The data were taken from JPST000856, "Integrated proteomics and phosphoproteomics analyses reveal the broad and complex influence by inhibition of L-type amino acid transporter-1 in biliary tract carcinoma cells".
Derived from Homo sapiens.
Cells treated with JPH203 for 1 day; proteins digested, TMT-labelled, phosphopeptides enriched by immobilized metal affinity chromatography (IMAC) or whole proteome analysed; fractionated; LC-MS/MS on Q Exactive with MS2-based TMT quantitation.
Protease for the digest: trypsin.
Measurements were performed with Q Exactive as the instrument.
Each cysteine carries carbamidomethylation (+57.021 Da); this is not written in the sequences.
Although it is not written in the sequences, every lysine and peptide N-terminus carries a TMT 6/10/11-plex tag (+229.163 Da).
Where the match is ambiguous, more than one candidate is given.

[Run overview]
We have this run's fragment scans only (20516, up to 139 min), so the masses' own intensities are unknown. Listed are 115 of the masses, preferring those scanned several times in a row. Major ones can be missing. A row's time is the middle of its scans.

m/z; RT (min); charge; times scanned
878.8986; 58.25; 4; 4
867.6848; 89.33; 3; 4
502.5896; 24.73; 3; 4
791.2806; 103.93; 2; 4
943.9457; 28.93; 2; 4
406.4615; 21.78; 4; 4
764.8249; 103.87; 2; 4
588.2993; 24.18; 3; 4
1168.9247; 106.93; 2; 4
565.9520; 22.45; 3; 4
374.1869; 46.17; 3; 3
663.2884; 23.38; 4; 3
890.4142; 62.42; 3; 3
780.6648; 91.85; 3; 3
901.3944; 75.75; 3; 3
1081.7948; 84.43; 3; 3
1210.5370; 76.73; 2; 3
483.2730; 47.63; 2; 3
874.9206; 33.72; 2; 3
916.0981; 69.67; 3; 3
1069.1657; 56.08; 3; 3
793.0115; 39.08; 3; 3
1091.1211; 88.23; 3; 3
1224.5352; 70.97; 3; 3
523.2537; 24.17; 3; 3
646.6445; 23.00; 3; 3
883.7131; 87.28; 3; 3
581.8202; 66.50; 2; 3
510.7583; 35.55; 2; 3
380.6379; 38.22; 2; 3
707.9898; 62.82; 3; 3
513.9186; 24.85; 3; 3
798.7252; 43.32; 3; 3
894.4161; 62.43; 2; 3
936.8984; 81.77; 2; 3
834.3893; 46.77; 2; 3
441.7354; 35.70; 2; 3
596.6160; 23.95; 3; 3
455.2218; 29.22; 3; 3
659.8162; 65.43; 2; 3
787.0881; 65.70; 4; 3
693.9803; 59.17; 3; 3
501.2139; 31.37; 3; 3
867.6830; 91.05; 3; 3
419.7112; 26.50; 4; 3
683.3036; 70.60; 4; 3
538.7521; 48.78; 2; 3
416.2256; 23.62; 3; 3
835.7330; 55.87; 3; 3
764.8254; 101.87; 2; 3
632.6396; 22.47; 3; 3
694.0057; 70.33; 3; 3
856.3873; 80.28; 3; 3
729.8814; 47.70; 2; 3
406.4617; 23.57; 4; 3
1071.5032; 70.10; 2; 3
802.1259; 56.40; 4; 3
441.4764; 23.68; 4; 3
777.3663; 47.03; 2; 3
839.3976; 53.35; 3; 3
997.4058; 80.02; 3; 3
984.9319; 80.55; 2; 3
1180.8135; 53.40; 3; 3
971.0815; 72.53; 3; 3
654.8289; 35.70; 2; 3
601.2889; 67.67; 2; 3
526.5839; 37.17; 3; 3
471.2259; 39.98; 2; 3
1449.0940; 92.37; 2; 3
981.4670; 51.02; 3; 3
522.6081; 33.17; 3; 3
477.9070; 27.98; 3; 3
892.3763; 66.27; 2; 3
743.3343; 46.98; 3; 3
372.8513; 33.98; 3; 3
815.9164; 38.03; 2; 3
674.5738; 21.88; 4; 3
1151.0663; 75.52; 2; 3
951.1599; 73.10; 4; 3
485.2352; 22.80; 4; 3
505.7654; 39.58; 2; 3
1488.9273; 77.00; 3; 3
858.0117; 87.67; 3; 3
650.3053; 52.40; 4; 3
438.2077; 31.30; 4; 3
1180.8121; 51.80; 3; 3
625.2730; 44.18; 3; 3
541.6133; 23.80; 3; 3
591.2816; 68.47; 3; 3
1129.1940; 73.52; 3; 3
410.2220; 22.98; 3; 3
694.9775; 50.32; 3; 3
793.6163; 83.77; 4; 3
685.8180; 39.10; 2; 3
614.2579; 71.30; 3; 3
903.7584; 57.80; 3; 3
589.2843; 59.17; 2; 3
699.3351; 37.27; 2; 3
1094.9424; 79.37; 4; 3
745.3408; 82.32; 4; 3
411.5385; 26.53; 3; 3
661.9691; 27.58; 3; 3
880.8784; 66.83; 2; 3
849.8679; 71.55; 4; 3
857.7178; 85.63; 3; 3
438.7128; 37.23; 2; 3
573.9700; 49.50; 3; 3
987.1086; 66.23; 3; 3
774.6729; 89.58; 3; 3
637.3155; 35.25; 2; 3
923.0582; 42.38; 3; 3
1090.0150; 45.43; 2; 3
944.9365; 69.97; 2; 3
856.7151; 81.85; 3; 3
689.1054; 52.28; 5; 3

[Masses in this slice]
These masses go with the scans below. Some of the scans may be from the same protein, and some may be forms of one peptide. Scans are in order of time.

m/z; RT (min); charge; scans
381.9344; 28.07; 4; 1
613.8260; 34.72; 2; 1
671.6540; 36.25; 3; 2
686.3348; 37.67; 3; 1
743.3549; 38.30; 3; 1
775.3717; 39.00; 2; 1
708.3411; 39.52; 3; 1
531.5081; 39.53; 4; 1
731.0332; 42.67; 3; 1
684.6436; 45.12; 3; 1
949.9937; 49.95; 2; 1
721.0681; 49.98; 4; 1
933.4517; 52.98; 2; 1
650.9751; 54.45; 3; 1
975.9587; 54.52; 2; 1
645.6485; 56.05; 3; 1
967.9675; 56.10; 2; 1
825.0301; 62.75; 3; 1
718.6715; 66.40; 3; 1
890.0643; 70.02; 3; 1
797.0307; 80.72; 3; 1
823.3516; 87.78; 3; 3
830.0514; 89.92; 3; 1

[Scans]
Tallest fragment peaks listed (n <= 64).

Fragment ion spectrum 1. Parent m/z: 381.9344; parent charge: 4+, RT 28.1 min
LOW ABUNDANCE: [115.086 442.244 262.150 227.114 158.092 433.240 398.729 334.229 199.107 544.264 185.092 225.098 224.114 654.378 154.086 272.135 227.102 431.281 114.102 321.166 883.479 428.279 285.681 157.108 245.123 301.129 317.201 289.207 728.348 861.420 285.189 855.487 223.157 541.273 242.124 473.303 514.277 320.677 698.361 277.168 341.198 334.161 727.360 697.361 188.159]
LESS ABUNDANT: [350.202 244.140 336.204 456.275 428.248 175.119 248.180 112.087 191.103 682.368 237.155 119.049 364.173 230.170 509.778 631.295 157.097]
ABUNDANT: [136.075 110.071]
Leading candidate: SRPEPSYHS[Phospho]R
Conf.: fairly confident
Other contenders: none
From: Protein Smaug homolog 2 (SAMD4B, Q5PRF9)
Annotated peaks:
175.12  y_1
317.20  b_1
473.30  b_2
237.16  b_2 2+
285.68  b_3 2+
350.20  b_4 2+
398.73  b_5 2+
883.48  b_6
442.24  b_6 2+
157.11  y_1-H2O
158.09  y_1-NH3
244.14  y_2-H3PO4
191.10  y_3-H3PO4 2+
544.26  y_4-H3PO4
631.30  y_5-H3PO4
728.35  y_6-H3PO4
456.28  b_2-NH3
277.17  b_3-NH3 2+
682.37  b_4-NH3
341.20  b_4-H2O 2+
433.24  b_6-H2O 2+
289.21  a_1
855.49  a_6
157.10  int PS-CO
185.09  int PS
199.11  int PE-CO
227.10  int PE
301.13  int YH
110.07  immonium H
112.09  immonium R-NH3
136.08  immonium Y
230.17  whole tag

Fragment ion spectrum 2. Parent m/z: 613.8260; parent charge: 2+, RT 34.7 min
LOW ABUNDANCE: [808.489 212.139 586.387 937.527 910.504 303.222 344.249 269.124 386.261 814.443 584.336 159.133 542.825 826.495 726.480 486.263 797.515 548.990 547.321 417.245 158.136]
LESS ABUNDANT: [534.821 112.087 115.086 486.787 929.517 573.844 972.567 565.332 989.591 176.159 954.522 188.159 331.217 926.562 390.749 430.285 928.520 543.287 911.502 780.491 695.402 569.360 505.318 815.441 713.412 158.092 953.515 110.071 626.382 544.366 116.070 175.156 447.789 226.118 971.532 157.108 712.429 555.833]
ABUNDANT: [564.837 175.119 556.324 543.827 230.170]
Leading candidate: TVRGS[Phospho]LER
Conf.: confident
Other contenders: none
From: Caveolae-associated protein 1 (CAVIN1, Q6NZI2)
Annotated peaks:
175.12  y_1
417.25  y_3
331.22  b_1
430.29  b_2
586.39  b_3
157.11  y_1-H2O
158.09  y_1-NH3
486.26  y_4-H3PO4
543.29  y_5-H3PO4
569.36  b_3-NH3
626.38  b_4-NH3
712.43  b_5-H3PO4
303.22  a_1
564.84  prec-H3PO4 2+
112.09  immonium R-NH3
230.17  whole tag

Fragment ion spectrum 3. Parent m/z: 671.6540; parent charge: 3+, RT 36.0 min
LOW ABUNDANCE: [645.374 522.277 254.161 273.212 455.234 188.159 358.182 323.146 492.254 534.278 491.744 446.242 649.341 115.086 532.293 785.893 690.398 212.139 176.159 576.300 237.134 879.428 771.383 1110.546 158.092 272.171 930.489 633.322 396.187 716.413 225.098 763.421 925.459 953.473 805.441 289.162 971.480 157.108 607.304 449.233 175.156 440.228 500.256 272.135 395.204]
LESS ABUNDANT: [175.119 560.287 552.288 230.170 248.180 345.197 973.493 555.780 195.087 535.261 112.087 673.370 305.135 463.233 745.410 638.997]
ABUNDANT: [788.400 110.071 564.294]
Leading candidate: DTNIDHGQPRPPS[Phospho]NR
Conf.: confident
Other contenders: none
From: Transcription intermediary factor 1-alpha (TRIM24, O15164)
Annotated peaks:
175.12  y_1
289.16  y_2
345.20  b_1
446.24  b_2
560.29  b_3
673.37  b_4
788.40  b_5
925.46  b_6
463.23  b_6 2+
491.74  b_7 2+
1110.55  b_8
157.11  y_1-H2O
158.09  y_1-NH3
272.14  y_2-NH3
358.18  y_3-H3PO4
455.23  y_4-H3PO4
552.29  y_5-H3PO4
805.44  y_7-H3PO4
564.29  y_10-H3PO4 2+
785.89  y_14-H3PO4 2+
532.29  a_3
645.37  a_4
639.00  prec-H3PO4 3+
195.09  int HG
254.16  int PR
323.15  int HGQ
110.07  immonium H
112.09  immonium R-NH3
230.17  whole tag

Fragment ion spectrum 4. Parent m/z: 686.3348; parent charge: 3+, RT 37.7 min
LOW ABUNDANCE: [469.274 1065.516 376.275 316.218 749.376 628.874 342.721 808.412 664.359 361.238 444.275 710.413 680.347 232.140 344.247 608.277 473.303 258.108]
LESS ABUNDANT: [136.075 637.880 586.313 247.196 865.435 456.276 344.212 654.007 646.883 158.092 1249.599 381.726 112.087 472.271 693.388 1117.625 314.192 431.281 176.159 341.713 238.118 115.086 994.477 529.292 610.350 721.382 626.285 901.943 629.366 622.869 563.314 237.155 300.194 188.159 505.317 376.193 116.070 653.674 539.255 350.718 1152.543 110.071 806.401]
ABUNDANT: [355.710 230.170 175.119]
Leading candidate: SRPGT[Phospho]PSAEGGSTSSTLR
Conf.: confident
Other contenders: none
From: General transcription factor IIF subunit 1 (GTF2F1, P35269)
Annotated peaks:
175.12  y_1
563.31  y_5
664.36  y_6
808.41  y_8
865.44  y_9
994.48  y_10
1065.52  y_11
1152.54  y_12
473.30  b_2
237.16  b_2 2+
314.19  b_4 2+
158.09  y_1-NH3
456.28  b_2-NH3
610.35  b_4-NH3
710.41  b_5-H3PO4
355.71  b_5-H3PO4 2+
653.67  prec-H3PO4 3+
258.11  int AEG
112.09  immonium R-NH3
230.17  whole tag

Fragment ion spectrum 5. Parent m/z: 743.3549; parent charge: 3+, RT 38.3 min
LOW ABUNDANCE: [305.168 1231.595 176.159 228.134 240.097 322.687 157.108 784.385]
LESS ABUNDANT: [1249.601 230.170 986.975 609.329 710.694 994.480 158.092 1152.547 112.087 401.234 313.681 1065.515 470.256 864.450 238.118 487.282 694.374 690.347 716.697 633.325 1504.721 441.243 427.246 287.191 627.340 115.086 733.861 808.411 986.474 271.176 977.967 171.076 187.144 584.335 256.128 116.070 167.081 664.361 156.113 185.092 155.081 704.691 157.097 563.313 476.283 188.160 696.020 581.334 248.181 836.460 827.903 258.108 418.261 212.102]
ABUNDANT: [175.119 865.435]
Against scan 4, the neutral mass is about 171.06 Da heavier. The peaks in common include that scan's y_1, y_5, y_6, y_8, y_9, y_10, y_11 and y_12. Moved by the same mass, divided by the ion's charge: that scan's b_2 2+ to 322.69 (b_4 2+ here).
Leading candidate: GNSRPGT[Phospho]PSAEGGSTSSTLR
Conf.: leaning
Other contenders: GNS[Phospho]RPGTPSAEGGSTSSTLR, doubtful
From: General transcription factor IIF subunit 1 (GTF2F1, P35269)
Annotated peaks, taking the likeliest candidate:
175.12  y_1
476.28  y_4
563.31  y_5
664.36  y_6
808.41  y_8
865.44  y_9
994.48  y_10
1065.52  y_11
1152.55  y_12
1249.60  y_13
287.19  b_1
401.23  b_2
322.69  b_4 2+
157.11  y_1-H2O
158.09  y_1-NH3
271.18  y_2-NH3
1231.60  y_13-H2O
470.26  b_3-H2O
627.34  b_4-NH3
313.68  b_4-H2O 2+
441.24  b_7-H3PO4 2+
633.33  b_11-H3PO4 2+
690.35  b_13-H3PO4 2+
733.86  b_14-H3PO4 2+
784.39  b_15-H3PO4 2+
827.90  b_16-H3PO4 2+
710.69  prec-H3PO4 3+
155.08  int PG
157.10  int PS-CO
167.08  int PS-H2O
185.09  int PS
238.12  int PSA-H2O
240.10  int AEG-H2O
256.13  int PSA
258.11  int AEG
112.09  immonium R-NH3
230.17  whole tag

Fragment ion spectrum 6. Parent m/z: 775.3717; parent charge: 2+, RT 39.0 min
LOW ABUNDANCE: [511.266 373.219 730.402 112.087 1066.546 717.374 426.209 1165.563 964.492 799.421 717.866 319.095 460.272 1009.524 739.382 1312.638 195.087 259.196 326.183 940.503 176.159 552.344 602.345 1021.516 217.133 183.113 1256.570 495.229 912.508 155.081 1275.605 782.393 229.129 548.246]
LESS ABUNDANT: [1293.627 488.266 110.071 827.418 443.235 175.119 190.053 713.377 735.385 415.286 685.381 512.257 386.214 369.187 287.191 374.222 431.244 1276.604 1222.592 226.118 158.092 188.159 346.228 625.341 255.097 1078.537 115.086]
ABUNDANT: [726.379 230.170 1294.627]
Leading candidate: GSGGPQNLS[Phospho]GPGGR
Conf.: confident
Other contenders: none
From: Nonsense-mediated mRNA decay factor SMG9 (SMG9, Q9H0W8)
Annotated peaks:
175.12  y_1
386.21  y_4
443.24  y_5
287.19  b_1
374.22  b_2
431.24  b_3
488.27  b_4
713.38  b_6
827.42  b_7
940.50  b_8
158.09  y_1-NH3
369.19  y_4-NH3
426.21  y_5-NH3
512.26  y_6-H3PO4
625.34  y_7-H3PO4
739.38  y_8-H3PO4
964.49  y_10-H3PO4
1021.52  y_11-H3PO4
511.27  y_11-H3PO4 2+
1078.54  y_12-H3PO4
1165.56  y_13-H3PO4
1009.52  b_9-H3PO4
1066.55  b_10-H3PO4
259.20  a_1
346.23  a_2
460.27  a_4
685.38  a_6
799.42  a_7
912.51  a_8
726.38  prec-H3PO4 2+
155.08  int GP
226.12  int PQ
112.09  immonium R-NH3
230.17  whole tag

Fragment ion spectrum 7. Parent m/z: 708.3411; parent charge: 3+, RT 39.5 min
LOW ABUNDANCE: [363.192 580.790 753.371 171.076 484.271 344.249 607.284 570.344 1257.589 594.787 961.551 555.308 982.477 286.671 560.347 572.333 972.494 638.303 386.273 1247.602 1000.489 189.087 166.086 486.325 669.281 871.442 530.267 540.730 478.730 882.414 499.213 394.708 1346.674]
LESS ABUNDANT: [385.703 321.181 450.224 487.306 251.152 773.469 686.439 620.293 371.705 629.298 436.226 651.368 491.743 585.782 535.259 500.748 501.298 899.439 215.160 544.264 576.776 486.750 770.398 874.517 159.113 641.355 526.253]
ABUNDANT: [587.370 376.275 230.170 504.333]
Leading candidate: RDAS[Phospho]EETSTSVM[Oxidation]QK
Conf.: confident
Other contenders: none
From: Nonsense-mediated mRNA decay factor SMG9 (SMG9, Q9H0W8)
Annotated peaks:
376.28  y_1
504.33  y_2
651.37  y_3
386.27  b_1
501.30  b_2
251.15  b_2 2+
572.33  b_3
286.67  b_3 2+
499.21  b_6 2+
486.33  y_2-H2O
487.31  y_2-NH3
587.37  y_3-CH4SO
686.44  y_4-CH4SO
773.47  y_5-CH4SO
874.52  y_6-CH4SO
961.55  y_7-CH4SO
484.27  b_2-NH3
555.31  b_3-NH3
641.36  b_4-H3PO4
321.18  b_4-H3PO4 2+
770.40  b_5-H3PO4
385.70  b_5-H3PO4 2+
899.44  b_6-H3PO4
450.22  b_6-H3PO4 2+
1000.49  b_7-H3PO4
500.75  b_7-H3PO4 2+
540.73  b_7-H2O 2+
544.26  b_8-H3PO4 2+
594.79  b_9-H3PO4 2+
638.30  b_10-H3PO4 2+
171.08  int TS-H2O
189.09  int TS
230.17  whole tag

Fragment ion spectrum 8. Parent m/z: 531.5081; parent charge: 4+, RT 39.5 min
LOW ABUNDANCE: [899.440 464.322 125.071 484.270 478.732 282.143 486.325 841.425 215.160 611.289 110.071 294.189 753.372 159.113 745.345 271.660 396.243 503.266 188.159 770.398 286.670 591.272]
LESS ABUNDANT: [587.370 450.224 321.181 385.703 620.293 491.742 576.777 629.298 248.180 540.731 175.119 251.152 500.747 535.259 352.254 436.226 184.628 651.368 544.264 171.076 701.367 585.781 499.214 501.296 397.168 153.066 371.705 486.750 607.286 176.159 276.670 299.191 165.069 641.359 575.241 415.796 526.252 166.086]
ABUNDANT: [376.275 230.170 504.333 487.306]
The same neutral mass as scan 7, at another charge and at about the same time. Recurring here: that scan's b_2, b_2 2+, b_3 2+, b_6 2+, y_1, y_2 and y_3.
Leading candidate: RDAS[Phospho]EETSTSVM[Oxidation]QK
Conf.: confident
Other contenders: none
From: Nonsense-mediated mRNA decay factor SMG9 (SMG9, Q9H0W8)
Annotated peaks:
376.28  y_1
504.33  y_2
651.37  y_3
501.30  b_2
251.15  b_2 2+
286.67  b_3 2+
499.21  b_6 2+
486.33  y_2-H2O
487.31  y_2-NH3
587.37  y_3-CH4SO
484.27  b_2-NH3
641.36  b_4-H3PO4
321.18  b_4-H3PO4 2+
770.40  b_5-H3PO4
385.70  b_5-H3PO4 2+
899.44  b_6-H3PO4
450.22  b_6-H3PO4 2+
500.75  b_7-H3PO4 2+
540.73  b_7-H2O 2+
544.26  b_8-H3PO4 2+
230.17  whole tag

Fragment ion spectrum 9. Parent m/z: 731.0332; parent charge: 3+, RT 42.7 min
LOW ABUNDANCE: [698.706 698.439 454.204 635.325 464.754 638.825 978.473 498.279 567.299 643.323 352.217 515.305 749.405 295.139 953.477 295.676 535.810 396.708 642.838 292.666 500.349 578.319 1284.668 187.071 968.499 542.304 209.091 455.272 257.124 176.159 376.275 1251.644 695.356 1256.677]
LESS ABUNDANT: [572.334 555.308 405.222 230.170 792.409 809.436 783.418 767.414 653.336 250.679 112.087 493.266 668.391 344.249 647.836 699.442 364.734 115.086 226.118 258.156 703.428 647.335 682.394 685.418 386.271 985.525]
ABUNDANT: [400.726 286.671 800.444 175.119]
Leading candidate: RENIEGGAEAAEGEGGIFR
Conf.: tentative
Other contenders: none
From: Protein Wiz (WIZ, O95785), if the peptide is right
Annotated peaks:
175.12  y_1
386.27  b_1
464.75  b_6 2+
985.53  b_7
493.27  b_7 2+
968.50  b_7-NH3
112.09  immonium R-NH3
230.17  whole tag

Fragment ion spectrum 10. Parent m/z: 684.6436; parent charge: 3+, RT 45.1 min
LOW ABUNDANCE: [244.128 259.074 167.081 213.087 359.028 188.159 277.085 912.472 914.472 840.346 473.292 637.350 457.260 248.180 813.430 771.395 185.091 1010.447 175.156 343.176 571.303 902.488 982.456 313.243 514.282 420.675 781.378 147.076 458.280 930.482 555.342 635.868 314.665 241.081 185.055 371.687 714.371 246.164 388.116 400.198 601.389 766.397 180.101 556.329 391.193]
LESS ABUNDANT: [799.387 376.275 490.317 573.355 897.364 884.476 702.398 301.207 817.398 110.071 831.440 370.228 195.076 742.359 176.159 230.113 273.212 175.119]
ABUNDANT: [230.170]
Leading candidate: AS[Phospho]SGGGGGGLM[Oxidation]EEM[Oxidation]NK
Conf.: leaning
Other contenders: ASS[Phospho]GGGGGGLM[Oxidation]EEM[Oxidation]NK, doubtful
From: Ena/VASP-like protein (EVL, Q9UI08)
Annotated peaks, taking the likeliest candidate:
376.28  y_1
490.32  y_2
637.35  y_3
766.40  y_4
301.21  b_1
840.35  b_8
897.36  b_9
1010.45  b_10
473.29  y_2-NH3
573.36  y_3-CH4SO
702.40  y_4-CH4SO
831.44  y_5-CH4SO
370.23  b_2-H3PO4
457.26  b_3-H3PO4
514.28  b_4-H3PO4
571.30  b_5-H3PO4
742.36  b_8-H3PO4
799.39  b_9-H3PO4
912.47  b_10-H3PO4
273.21  a_1
982.46  a_10
230.17  whole tag

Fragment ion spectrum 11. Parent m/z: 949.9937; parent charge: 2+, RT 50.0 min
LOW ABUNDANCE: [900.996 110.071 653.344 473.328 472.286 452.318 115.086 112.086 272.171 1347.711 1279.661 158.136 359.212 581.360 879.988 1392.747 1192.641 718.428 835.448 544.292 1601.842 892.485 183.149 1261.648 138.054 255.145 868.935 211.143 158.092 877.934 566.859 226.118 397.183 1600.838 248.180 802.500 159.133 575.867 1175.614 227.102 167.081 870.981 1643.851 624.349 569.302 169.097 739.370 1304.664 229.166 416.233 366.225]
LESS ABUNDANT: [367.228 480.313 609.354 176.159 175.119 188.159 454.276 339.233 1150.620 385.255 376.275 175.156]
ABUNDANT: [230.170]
Leading candidate: HIEPELAGRDS[Phospho]PIR
Conf.: fairly confident
Other contenders: none
From: Vacuolar fusion protein CCZ1 homolog (CCZ1, P86791)
Annotated peaks:
175.12  y_1
385.26  y_3
367.23  b_1
480.31  b_2
609.35  b_3
835.45  b_5
1347.71  b_10
158.09  y_1-NH3
454.28  y_4-H3PO4
569.30  y_5-H3PO4
1192.64  y_11-H3PO4
339.23  a_1
452.32  a_2
581.36  a_3
901.00  prec-H3PO4 2+
624.35  int PELAGR
110.07  immonium H
112.09  immonium R-NH3
230.17  whole tag

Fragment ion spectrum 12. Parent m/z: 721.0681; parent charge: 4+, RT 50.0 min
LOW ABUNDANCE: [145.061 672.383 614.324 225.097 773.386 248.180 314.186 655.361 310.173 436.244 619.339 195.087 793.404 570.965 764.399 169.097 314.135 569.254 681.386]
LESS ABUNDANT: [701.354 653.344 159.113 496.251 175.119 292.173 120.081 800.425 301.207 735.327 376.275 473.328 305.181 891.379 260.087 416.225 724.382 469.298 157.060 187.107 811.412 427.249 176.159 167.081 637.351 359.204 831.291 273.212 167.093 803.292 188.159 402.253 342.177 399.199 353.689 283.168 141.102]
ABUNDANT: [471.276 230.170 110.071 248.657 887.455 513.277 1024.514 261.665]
Leading candidate: ATS[Phospho]PSSSVSGDFDDGHHSVSTPGPSR selected as M+1
Conf.: confident
Other contenders: none
From: Protein polybromo-1 (PBRM1, Q86U86)
Annotated peaks:
175.12  y_1
359.20  y_3
416.23  y_4
513.28  y_5
614.32  y_6
701.35  y_7
800.43  y_8
887.46  y_9
1024.51  y_10
342.18  y_10 3+
301.21  b_1
402.25  b_2
569.25  b_3
399.20  y_4-NH3
496.25  y_5-NH3
471.28  b_3-H3PO4
655.36  b_5-H3PO4
735.33  b_5-H2O
273.21  a_1
145.06  int SG
159.11  int SV-CO
167.09  int GH-CO
169.10  int SV-H2O
187.11  int SV
195.09  int GH
225.10  int HS
260.09  int SGD
110.07  immonium H
120.08  immonium F
230.17  whole tag

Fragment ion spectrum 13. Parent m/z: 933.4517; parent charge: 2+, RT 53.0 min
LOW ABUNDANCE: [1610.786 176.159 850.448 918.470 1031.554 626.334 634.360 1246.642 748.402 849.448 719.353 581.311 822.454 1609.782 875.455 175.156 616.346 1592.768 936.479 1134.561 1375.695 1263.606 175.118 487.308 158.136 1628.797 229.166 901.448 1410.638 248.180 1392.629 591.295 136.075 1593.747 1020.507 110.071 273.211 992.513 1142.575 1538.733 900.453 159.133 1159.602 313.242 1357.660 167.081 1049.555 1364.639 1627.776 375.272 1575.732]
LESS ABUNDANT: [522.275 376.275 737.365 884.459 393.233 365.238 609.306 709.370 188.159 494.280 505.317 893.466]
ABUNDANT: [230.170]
Leading candidate: YESQLS[Phospho]TNEEK
Conf.: fairly confident
Other contenders: none
From: Zinc transporter ZIP6 (SLC39A6, Q13433)
Annotated peaks:
376.28  y_1
505.32  y_2
634.36  y_3
748.40  y_4
849.45  y_5
393.23  b_1
522.28  b_2
609.31  b_3
737.37  b_4
850.45  b_5
487.31  y_2-H2O
616.35  y_3-H2O
918.47  y_6-H3PO4
1031.55  y_7-H3PO4
1159.60  y_8-H3PO4
1246.64  y_9-H3PO4
1375.70  y_10-H3PO4
591.30  b_3-H2O
719.35  b_4-H2O
1134.56  b_8-H3PO4
1263.61  b_9-H3PO4
365.24  a_1
494.28  a_2
581.31  a_3
709.37  a_4
822.45  a_5
884.46  prec-H3PO4 2+
136.08  immonium Y
230.17  whole tag

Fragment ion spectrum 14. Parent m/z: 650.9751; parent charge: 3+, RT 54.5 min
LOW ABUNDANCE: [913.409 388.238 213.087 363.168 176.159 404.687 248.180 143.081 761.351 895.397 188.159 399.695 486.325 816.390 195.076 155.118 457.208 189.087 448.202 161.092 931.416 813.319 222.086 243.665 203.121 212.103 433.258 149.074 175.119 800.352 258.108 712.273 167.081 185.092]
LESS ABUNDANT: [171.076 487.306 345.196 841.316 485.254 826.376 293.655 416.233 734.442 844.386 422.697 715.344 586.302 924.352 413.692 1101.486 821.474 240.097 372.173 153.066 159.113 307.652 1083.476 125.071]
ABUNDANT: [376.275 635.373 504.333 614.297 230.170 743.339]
Leading candidate: DAS[Phospho]EETSTSVMQK
Conf.: confident
Other contenders: none
From: Nonsense-mediated mRNA decay factor SMG9 (SMG9, Q9H0W8)
Annotated peaks:
376.28  y_1
504.33  y_2
635.37  y_3
734.44  y_4
821.47  y_5
345.20  b_1
416.23  b_2
712.27  b_4
841.32  b_5
486.33  y_2-H2O
487.31  y_2-NH3
485.25  b_3-H3PO4
614.30  b_4-H3PO4
743.34  b_5-H3PO4
844.39  b_6-H3PO4
924.35  b_6-H2O
931.42  b_7-H3PO4
388.24  a_2
813.32  a_5
161.09  int TS-CO
171.08  int TS-H2O
189.09  int TS
230.17  whole tag

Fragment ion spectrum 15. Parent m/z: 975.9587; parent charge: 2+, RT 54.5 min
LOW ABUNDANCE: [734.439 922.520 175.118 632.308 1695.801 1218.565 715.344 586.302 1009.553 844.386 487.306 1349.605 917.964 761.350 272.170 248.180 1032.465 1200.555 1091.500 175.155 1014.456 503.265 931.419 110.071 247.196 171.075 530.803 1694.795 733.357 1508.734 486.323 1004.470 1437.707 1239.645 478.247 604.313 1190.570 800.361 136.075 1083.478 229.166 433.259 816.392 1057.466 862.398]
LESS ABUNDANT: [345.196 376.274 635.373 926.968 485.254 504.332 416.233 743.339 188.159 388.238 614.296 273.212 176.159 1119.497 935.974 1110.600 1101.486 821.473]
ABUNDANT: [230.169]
Same neutral mass as scan 14, in a different charge state and at about the same time. A modification may sit on another residue here, which would move the fragments between the two sites. Shared peaks include that scan's b_1, b_2, y_1, y_2, y_3, y_4 and y_5.
Leading candidate: DASEET[Phospho]STSVMQK
Conf.: leaning
Other contenders: DASEETS[Phospho]TSVMQK, doubtful; DAS[Phospho]EETSTSVMQK, doubtful
From: Nonsense-mediated mRNA decay factor SMG9 (SMG9, Q9H0W8)
Annotated peaks, taking the likeliest candidate:
376.27  y_1
504.33  y_2
635.37  y_3
734.44  y_4
821.47  y_5
922.52  y_6
1009.55  y_7
1190.57  y_8
345.20  b_1
416.23  b_2
503.27  b_3
632.31  b_4
761.35  b_5
486.32  y_2-H2O
487.31  y_2-NH3
1437.71  y_11-H3PO4
1508.73  y_12-H3PO4
485.25  b_3-H2O
614.30  b_4-H2O
743.34  b_5-H2O
844.39  b_6-H3PO4
931.42  b_7-H3PO4
1032.47  b_8-H3PO4
1119.50  b_9-H3PO4
1218.57  b_10-H3PO4
1349.61  b_11-H3PO4
388.24  a_2
604.31  a_4
733.36  a_5
926.97  prec-H3PO4 2+
230.17  whole tag

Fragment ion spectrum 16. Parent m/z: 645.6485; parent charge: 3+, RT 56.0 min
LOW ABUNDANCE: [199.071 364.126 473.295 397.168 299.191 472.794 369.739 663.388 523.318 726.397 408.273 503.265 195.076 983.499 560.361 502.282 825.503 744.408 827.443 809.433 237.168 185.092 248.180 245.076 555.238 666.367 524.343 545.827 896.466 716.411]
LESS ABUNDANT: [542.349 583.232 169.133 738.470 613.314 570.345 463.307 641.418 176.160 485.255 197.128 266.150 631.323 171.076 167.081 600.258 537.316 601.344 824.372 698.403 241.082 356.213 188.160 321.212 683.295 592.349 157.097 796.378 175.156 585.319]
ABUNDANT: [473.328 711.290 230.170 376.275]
Leading candidate: S[Phospho]GEQITSSPVS[Phospho]PK
Conf.: confident
Other contenders: none
From: Inositol hexakisphosphate and diphosphoinositol-pentakisphosphate kinase 2 (PPIP5K2, O43314)
Annotated peaks:
376.28  y_1
473.33  y_2
237.17  y_2 2+
397.17  b_1
583.23  b_3
711.29  b_4
824.37  b_5
542.35  y_3-H3PO4
641.42  y_4-H3PO4
321.21  y_4-H3PO4 2+
738.47  y_5-H3PO4
369.74  y_5-H3PO4 2+
825.50  y_6-H3PO4
356.21  b_2-H3PO4
485.26  b_3-H3PO4
613.31  b_4-H3PO4
726.40  b_5-H3PO4
827.44  b_6-H3PO4
555.24  a_3
683.30  a_4
796.38  a_5
157.10  int SP-CO
167.08  int SP-H2O
169.13  int PV-CO
185.09  int SP
197.13  int PV
364.13  int PVS[Phospho]
230.17  whole tag

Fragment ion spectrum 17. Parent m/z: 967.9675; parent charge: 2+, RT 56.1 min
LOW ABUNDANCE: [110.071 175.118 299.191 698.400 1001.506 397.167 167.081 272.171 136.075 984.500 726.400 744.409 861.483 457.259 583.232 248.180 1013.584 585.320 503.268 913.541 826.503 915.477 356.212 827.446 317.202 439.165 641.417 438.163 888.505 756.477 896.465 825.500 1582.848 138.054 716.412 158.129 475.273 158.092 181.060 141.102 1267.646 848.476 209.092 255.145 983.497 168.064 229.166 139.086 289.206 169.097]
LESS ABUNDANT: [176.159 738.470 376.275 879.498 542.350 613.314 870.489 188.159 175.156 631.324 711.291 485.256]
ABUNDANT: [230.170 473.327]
Same neutral mass as scan 16, at another charge and at about the same time. Recurring here: scan 16's b_1, b_3, b_4, y_1 and y_2.
Leading candidate: S[Phospho]GEQITSSPVS[Phospho]PK
Conf.: confident
Other contenders: none
From: Inositol hexakisphosphate and diphosphoinositol-pentakisphosphate kinase 2 (PPIP5K2, O43314)
Annotated peaks:
376.28  y_1
473.33  y_2
397.17  b_1
583.23  b_3
711.29  b_4
542.35  y_3-H3PO4
641.42  y_4-H3PO4
738.47  y_5-H3PO4
825.50  y_6-H3PO4
1013.58  y_8-H3PO4
356.21  b_2-H3PO4
485.26  b_3-H3PO4
613.31  b_4-H3PO4
726.40  b_5-H3PO4
827.45  b_6-H3PO4
1001.51  b_8-H3PO4
230.17  whole tag

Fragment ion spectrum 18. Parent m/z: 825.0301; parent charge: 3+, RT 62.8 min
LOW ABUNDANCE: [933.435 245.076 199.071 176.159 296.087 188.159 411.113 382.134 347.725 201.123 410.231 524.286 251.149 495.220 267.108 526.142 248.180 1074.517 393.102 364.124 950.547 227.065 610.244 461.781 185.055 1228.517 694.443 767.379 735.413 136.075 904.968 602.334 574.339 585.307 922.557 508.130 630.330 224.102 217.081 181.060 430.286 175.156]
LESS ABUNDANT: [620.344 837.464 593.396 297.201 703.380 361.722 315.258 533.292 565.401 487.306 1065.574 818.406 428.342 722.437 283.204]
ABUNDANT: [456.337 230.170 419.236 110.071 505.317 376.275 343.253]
Leading candidate: LLHEDLDES[Phospho]DDDM[Oxidation]DEK
Conf.: confident
Other contenders: none
From: Arf-GAP with SH3 domain, ANK repeat and PH domain-containing protein 2 (ASAP2, O43150)
Annotated peaks:
376.28  y_1
505.32  y_2
620.34  y_3
767.38  y_4
343.25  b_1
456.34  b_2
593.40  b_3
297.20  b_3 2+
722.44  b_4
361.72  b_4 2+
837.46  b_5
419.24  b_5 2+
950.55  b_6
1065.57  b_7
533.29  b_7 2+
487.31  y_2-H2O
602.33  y_3-H2O
703.38  y_4-CH4SO
818.41  y_5-CH4SO
933.44  y_6-CH4SO
410.23  b_5-H2O 2+
524.29  b_7-H2O 2+
315.26  a_1
428.34  a_2
565.40  a_3
694.44  a_4
922.56  a_6
217.08  int ED-CO
227.07  int ED-H2O
245.08  int ED
251.15  int LH
267.11  int HE
364.12  int HED-H2O
382.13  int HED
495.22  int LHED
110.07  immonium H
230.17  whole tag

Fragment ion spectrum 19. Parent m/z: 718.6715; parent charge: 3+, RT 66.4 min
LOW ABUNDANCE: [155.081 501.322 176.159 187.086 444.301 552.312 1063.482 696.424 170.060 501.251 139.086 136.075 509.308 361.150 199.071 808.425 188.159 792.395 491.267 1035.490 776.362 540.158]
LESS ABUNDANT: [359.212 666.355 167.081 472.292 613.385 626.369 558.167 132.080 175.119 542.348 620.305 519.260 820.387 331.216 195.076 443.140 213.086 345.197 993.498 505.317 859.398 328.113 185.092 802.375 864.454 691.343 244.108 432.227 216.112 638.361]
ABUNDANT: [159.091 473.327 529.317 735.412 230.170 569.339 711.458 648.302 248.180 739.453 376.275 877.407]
Leading candidate: ELGPLPDDDDM[Oxidation]AS[Phospho]PK
Conf.: confident
Other contenders: none
From: Protein polybromo-1 (PBRM1, Q86U86)
Annotated peaks:
376.28  y_1
473.33  y_2
359.21  b_1
472.29  b_2
529.32  b_3
626.37  b_4
739.45  b_5
542.35  y_3-H3PO4
613.39  y_4-H3PO4
331.22  a_1
444.30  a_2
501.32  a_3
711.46  a_5
328.11  int PDD
443.14  int PDDD
558.17  int PDDDD
230.17  whole tag

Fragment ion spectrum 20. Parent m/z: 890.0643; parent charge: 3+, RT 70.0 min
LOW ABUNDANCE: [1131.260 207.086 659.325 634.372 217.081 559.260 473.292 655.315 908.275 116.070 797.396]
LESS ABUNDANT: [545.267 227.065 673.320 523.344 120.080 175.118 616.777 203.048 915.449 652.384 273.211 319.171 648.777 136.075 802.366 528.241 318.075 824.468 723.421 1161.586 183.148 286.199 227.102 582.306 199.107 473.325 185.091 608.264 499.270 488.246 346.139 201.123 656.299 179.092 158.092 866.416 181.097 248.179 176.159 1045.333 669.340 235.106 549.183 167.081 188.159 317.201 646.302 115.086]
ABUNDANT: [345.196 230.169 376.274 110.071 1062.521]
Leading candidate: DPGM[Oxidation]S[Phospho]QSHNDLVFLEQPEGSR
Conf.: leaning
Other contenders: DPGM[Oxidation]SQS[Phospho]HNDLVFLEQPEGSR, doubtful
From: C2 domain-containing protein 2 (C2CD2, Q9Y426)
Annotated peaks, taking the likeliest candidate:
175.12  y_1
319.17  y_3
545.27  y_5
673.32  y_6
802.37  y_7
915.45  y_8
1062.52  y_9
1161.59  y_10
345.20  b_1
499.27  b_3
646.30  b_4
158.09  y_1-NH3
528.24  y_5-NH3
655.32  y_6-H2O
656.30  y_6-NH3
582.31  b_4-CH4SO
648.78  b_10-H3PO4 2+
317.20  a_1
199.11  int PE-CO
227.10  int PE
110.07  immonium H
120.08  immonium F
230.17  whole tag

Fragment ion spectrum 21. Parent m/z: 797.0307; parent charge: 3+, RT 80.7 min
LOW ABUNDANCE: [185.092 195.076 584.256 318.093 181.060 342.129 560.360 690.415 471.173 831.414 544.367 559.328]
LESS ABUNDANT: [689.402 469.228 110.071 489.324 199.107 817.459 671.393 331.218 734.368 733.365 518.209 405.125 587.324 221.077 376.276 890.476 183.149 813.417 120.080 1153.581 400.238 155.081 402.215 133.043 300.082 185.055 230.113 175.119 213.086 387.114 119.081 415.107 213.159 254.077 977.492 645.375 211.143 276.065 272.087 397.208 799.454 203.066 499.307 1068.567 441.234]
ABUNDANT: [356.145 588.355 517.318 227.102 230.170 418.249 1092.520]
Leading candidate: TSVATQCDPEEIIVLS[Phospho]DSD selected as M+1
Conf.: fairly confident
Other contenders: TSVATQCDPEEIIVLSDS[Phospho]D selected as M+1, doubtful
From: Death domain-associated protein 6 (DAXX, Q9UER7)
Annotated peaks, taking the likeliest candidate:
221.08  y_2
331.22  b_1
418.25  b_2
517.32  b_3
588.36  b_4
689.40  b_5
817.46  b_6
977.49  b_7
1092.52  b_8
203.07  y_2-H2O
318.09  y_3-H2O
405.13  y_4-H3PO4
518.21  y_5-H3PO4
400.24  b_2-H2O
499.31  b_3-H2O
671.39  b_5-H2O
799.45  b_6-H2O
489.32  a_3
560.36  a_4
342.13  int DPE
356.15  int PEE
469.23  int PEEI
471.17  int DPEE
133.04  immonium C(cam)
230.17  whole tag

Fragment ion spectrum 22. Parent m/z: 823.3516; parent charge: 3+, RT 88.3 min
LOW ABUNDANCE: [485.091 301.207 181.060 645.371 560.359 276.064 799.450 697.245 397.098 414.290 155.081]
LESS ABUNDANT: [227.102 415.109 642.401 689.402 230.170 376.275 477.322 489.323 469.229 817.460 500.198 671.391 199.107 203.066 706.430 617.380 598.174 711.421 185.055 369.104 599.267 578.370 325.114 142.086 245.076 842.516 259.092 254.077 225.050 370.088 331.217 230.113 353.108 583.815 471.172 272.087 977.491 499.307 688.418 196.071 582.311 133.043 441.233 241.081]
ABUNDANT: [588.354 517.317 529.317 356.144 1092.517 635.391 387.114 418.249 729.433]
Leading candidate: TSVATQCDPEEIIVLS[Phospho]DS[Phospho]D
Conf.: confident
Other contenders: none
From: Death domain-associated protein 6 (DAXX, Q9UER7)
Annotated peaks:
331.22  b_1
418.25  b_2
517.32  b_3
588.35  b_4
689.40  b_5
817.46  b_6
977.49  b_7
1092.52  b_8
203.07  y_2-H3PO4
485.09  y_4-H3PO4
598.17  y_5-H3PO4
697.25  y_6-H3PO4
499.31  b_3-H2O
671.39  b_5-H2O
799.45  b_6-H2O
489.32  a_3
560.36  a_4
356.14  int PEE
469.23  int PEEI
471.17  int DPEE
582.31  int PEEII
133.04  immonium C(cam)
230.17  whole tag

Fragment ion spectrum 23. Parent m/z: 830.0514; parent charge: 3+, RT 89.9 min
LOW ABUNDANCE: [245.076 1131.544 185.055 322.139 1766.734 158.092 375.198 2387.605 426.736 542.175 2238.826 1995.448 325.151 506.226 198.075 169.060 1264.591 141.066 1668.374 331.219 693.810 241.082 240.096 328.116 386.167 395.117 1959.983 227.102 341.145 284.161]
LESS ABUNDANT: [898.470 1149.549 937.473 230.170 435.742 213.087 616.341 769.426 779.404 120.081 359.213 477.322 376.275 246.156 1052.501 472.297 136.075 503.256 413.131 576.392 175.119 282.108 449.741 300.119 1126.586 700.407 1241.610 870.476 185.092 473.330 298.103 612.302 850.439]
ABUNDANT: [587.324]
Leading candidate: ELDLS[Phospho]ELDDPDSAYLQEAR
Conf.: confident
Other contenders: none
From: Death domain-associated protein 6 (DAXX, Q9UER7)
Annotated peaks:
175.12  y_1
246.16  y_2
375.20  y_3
503.26  y_4
616.34  y_5
779.40  y_6
850.44  y_7
937.47  y_8
1052.50  y_9
1149.55  y_10
359.21  b_1
472.30  b_2
587.32  b_3
700.41  b_4
158.09  y_1-NH3
1131.54  y_10-H2O
769.43  b_5-H3PO4
898.47  b_6-H3PO4
1126.59  b_8-H3PO4
1241.61  b_9-H3PO4
331.22  a_1
185.09  int DP-CO
213.09  int DP
282.11  int PDS-H2O
300.12  int PDS
322.14  int SAY
328.12  int DDP
136.08  immonium Y
230.17  whole tag

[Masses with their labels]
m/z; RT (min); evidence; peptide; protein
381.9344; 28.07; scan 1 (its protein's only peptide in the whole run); SRPEPSYHS[Phospho]R; SAMD4B (rests on one peptide)
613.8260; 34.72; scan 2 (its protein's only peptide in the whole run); TVRGS[Phospho]LER; CAVIN1 (rests on one peptide)
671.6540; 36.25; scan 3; DTNIDHGQPRPPS[Phospho]NR; TRIM24
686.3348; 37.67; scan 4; SRPGT[Phospho]PSAEGGSTSSTLR; GTF2F1
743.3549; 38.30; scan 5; GNSRPGT[Phospho]PSAEGGSTSSTLR (site uncertain); GTF2F1
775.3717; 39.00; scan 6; GSGGPQNLS[Phospho]GPGGR; SMG9
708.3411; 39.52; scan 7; RDAS[Phospho]EETSTSVM[Oxidation]QK; SMG9
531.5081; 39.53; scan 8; RDAS[Phospho]EETSTSVM[Oxidation]QK; SMG9
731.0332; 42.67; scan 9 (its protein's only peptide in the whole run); RENIEGGAEAAEGEGGIFR (uncertain); WIZ, if the peptide is right (rests on one peptide)
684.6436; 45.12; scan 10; AS[Phospho]SGGGGGGLM[Oxidation]EEM[Oxidation]NK (site uncertain); EVL
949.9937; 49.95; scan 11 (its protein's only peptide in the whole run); HIEPELAGRDS[Phospho]PIR; CCZ1 (rests on one peptide)
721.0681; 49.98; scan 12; ATS[Phospho]PSSSVSGDFDDGHHSVSTPGPSR selected as M+1; PBRM1
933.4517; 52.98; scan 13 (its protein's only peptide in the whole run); YESQLS[Phospho]TNEEK; SLC39A6 (rests on one peptide)
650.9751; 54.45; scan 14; DAS[Phospho]EETSTSVMQK; SMG9
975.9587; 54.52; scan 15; DASEET[Phospho]STSVMQK (site uncertain); SMG9
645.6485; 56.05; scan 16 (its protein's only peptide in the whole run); S[Phospho]GEQITSSPVS[Phospho]PK; PPIP5K2 (rests on one peptide)
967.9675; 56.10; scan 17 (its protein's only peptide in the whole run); S[Phospho]GEQITSSPVS[Phospho]PK; PPIP5K2 (rests on one peptide)
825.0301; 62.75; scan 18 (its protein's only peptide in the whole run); LLHEDLDES[Phospho]DDDM[Oxidation]DEK; ASAP2 (rests on one peptide)
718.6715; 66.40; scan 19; ELGPLPDDDDM[Oxidation]AS[Phospho]PK; PBRM1
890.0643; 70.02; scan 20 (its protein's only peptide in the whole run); DPGM[Oxidation]S[Phospho]QSHNDLVFLEQPEGSR (site uncertain); C2CD2 (rests on one peptide)
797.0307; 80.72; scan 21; TSVATQCDPEEIIVLS[Phospho]DSD selected as M+1 (site uncertain); DAXX
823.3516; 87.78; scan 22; TSVATQCDPEEIIVLS[Phospho]DS[Phospho]D; DAXX
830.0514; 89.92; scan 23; ELDLS[Phospho]ELDDPDSAYLQEAR; DAXX

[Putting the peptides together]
- Scans 4 and 5: 2 peptides of General transcription factor IIF subunit 1 (GTF2F1, P35269). These scans cover residues 383-402 of its 517 residues.
- Scans 6, 7, 8, 14 and 15: 3 peptides of Nonsense-mediated mRNA decay factor SMG9 (SMG9, Q9H0W8). These scans cover residues 24-37 and 50-63 of its 520 residues.
- Scans 12 and 19: 2 peptides of Protein polybromo-1 (PBRM1, Q86U86). These scans cover residues 8-33 and 624-638 of its 1689 residues.
- Scans 21, 22 and 23: 2 peptides of Death domain-associated protein 6 (DAXX, Q9UER7). These scans cover residues 209-227 and 722-740 of its 740 residues.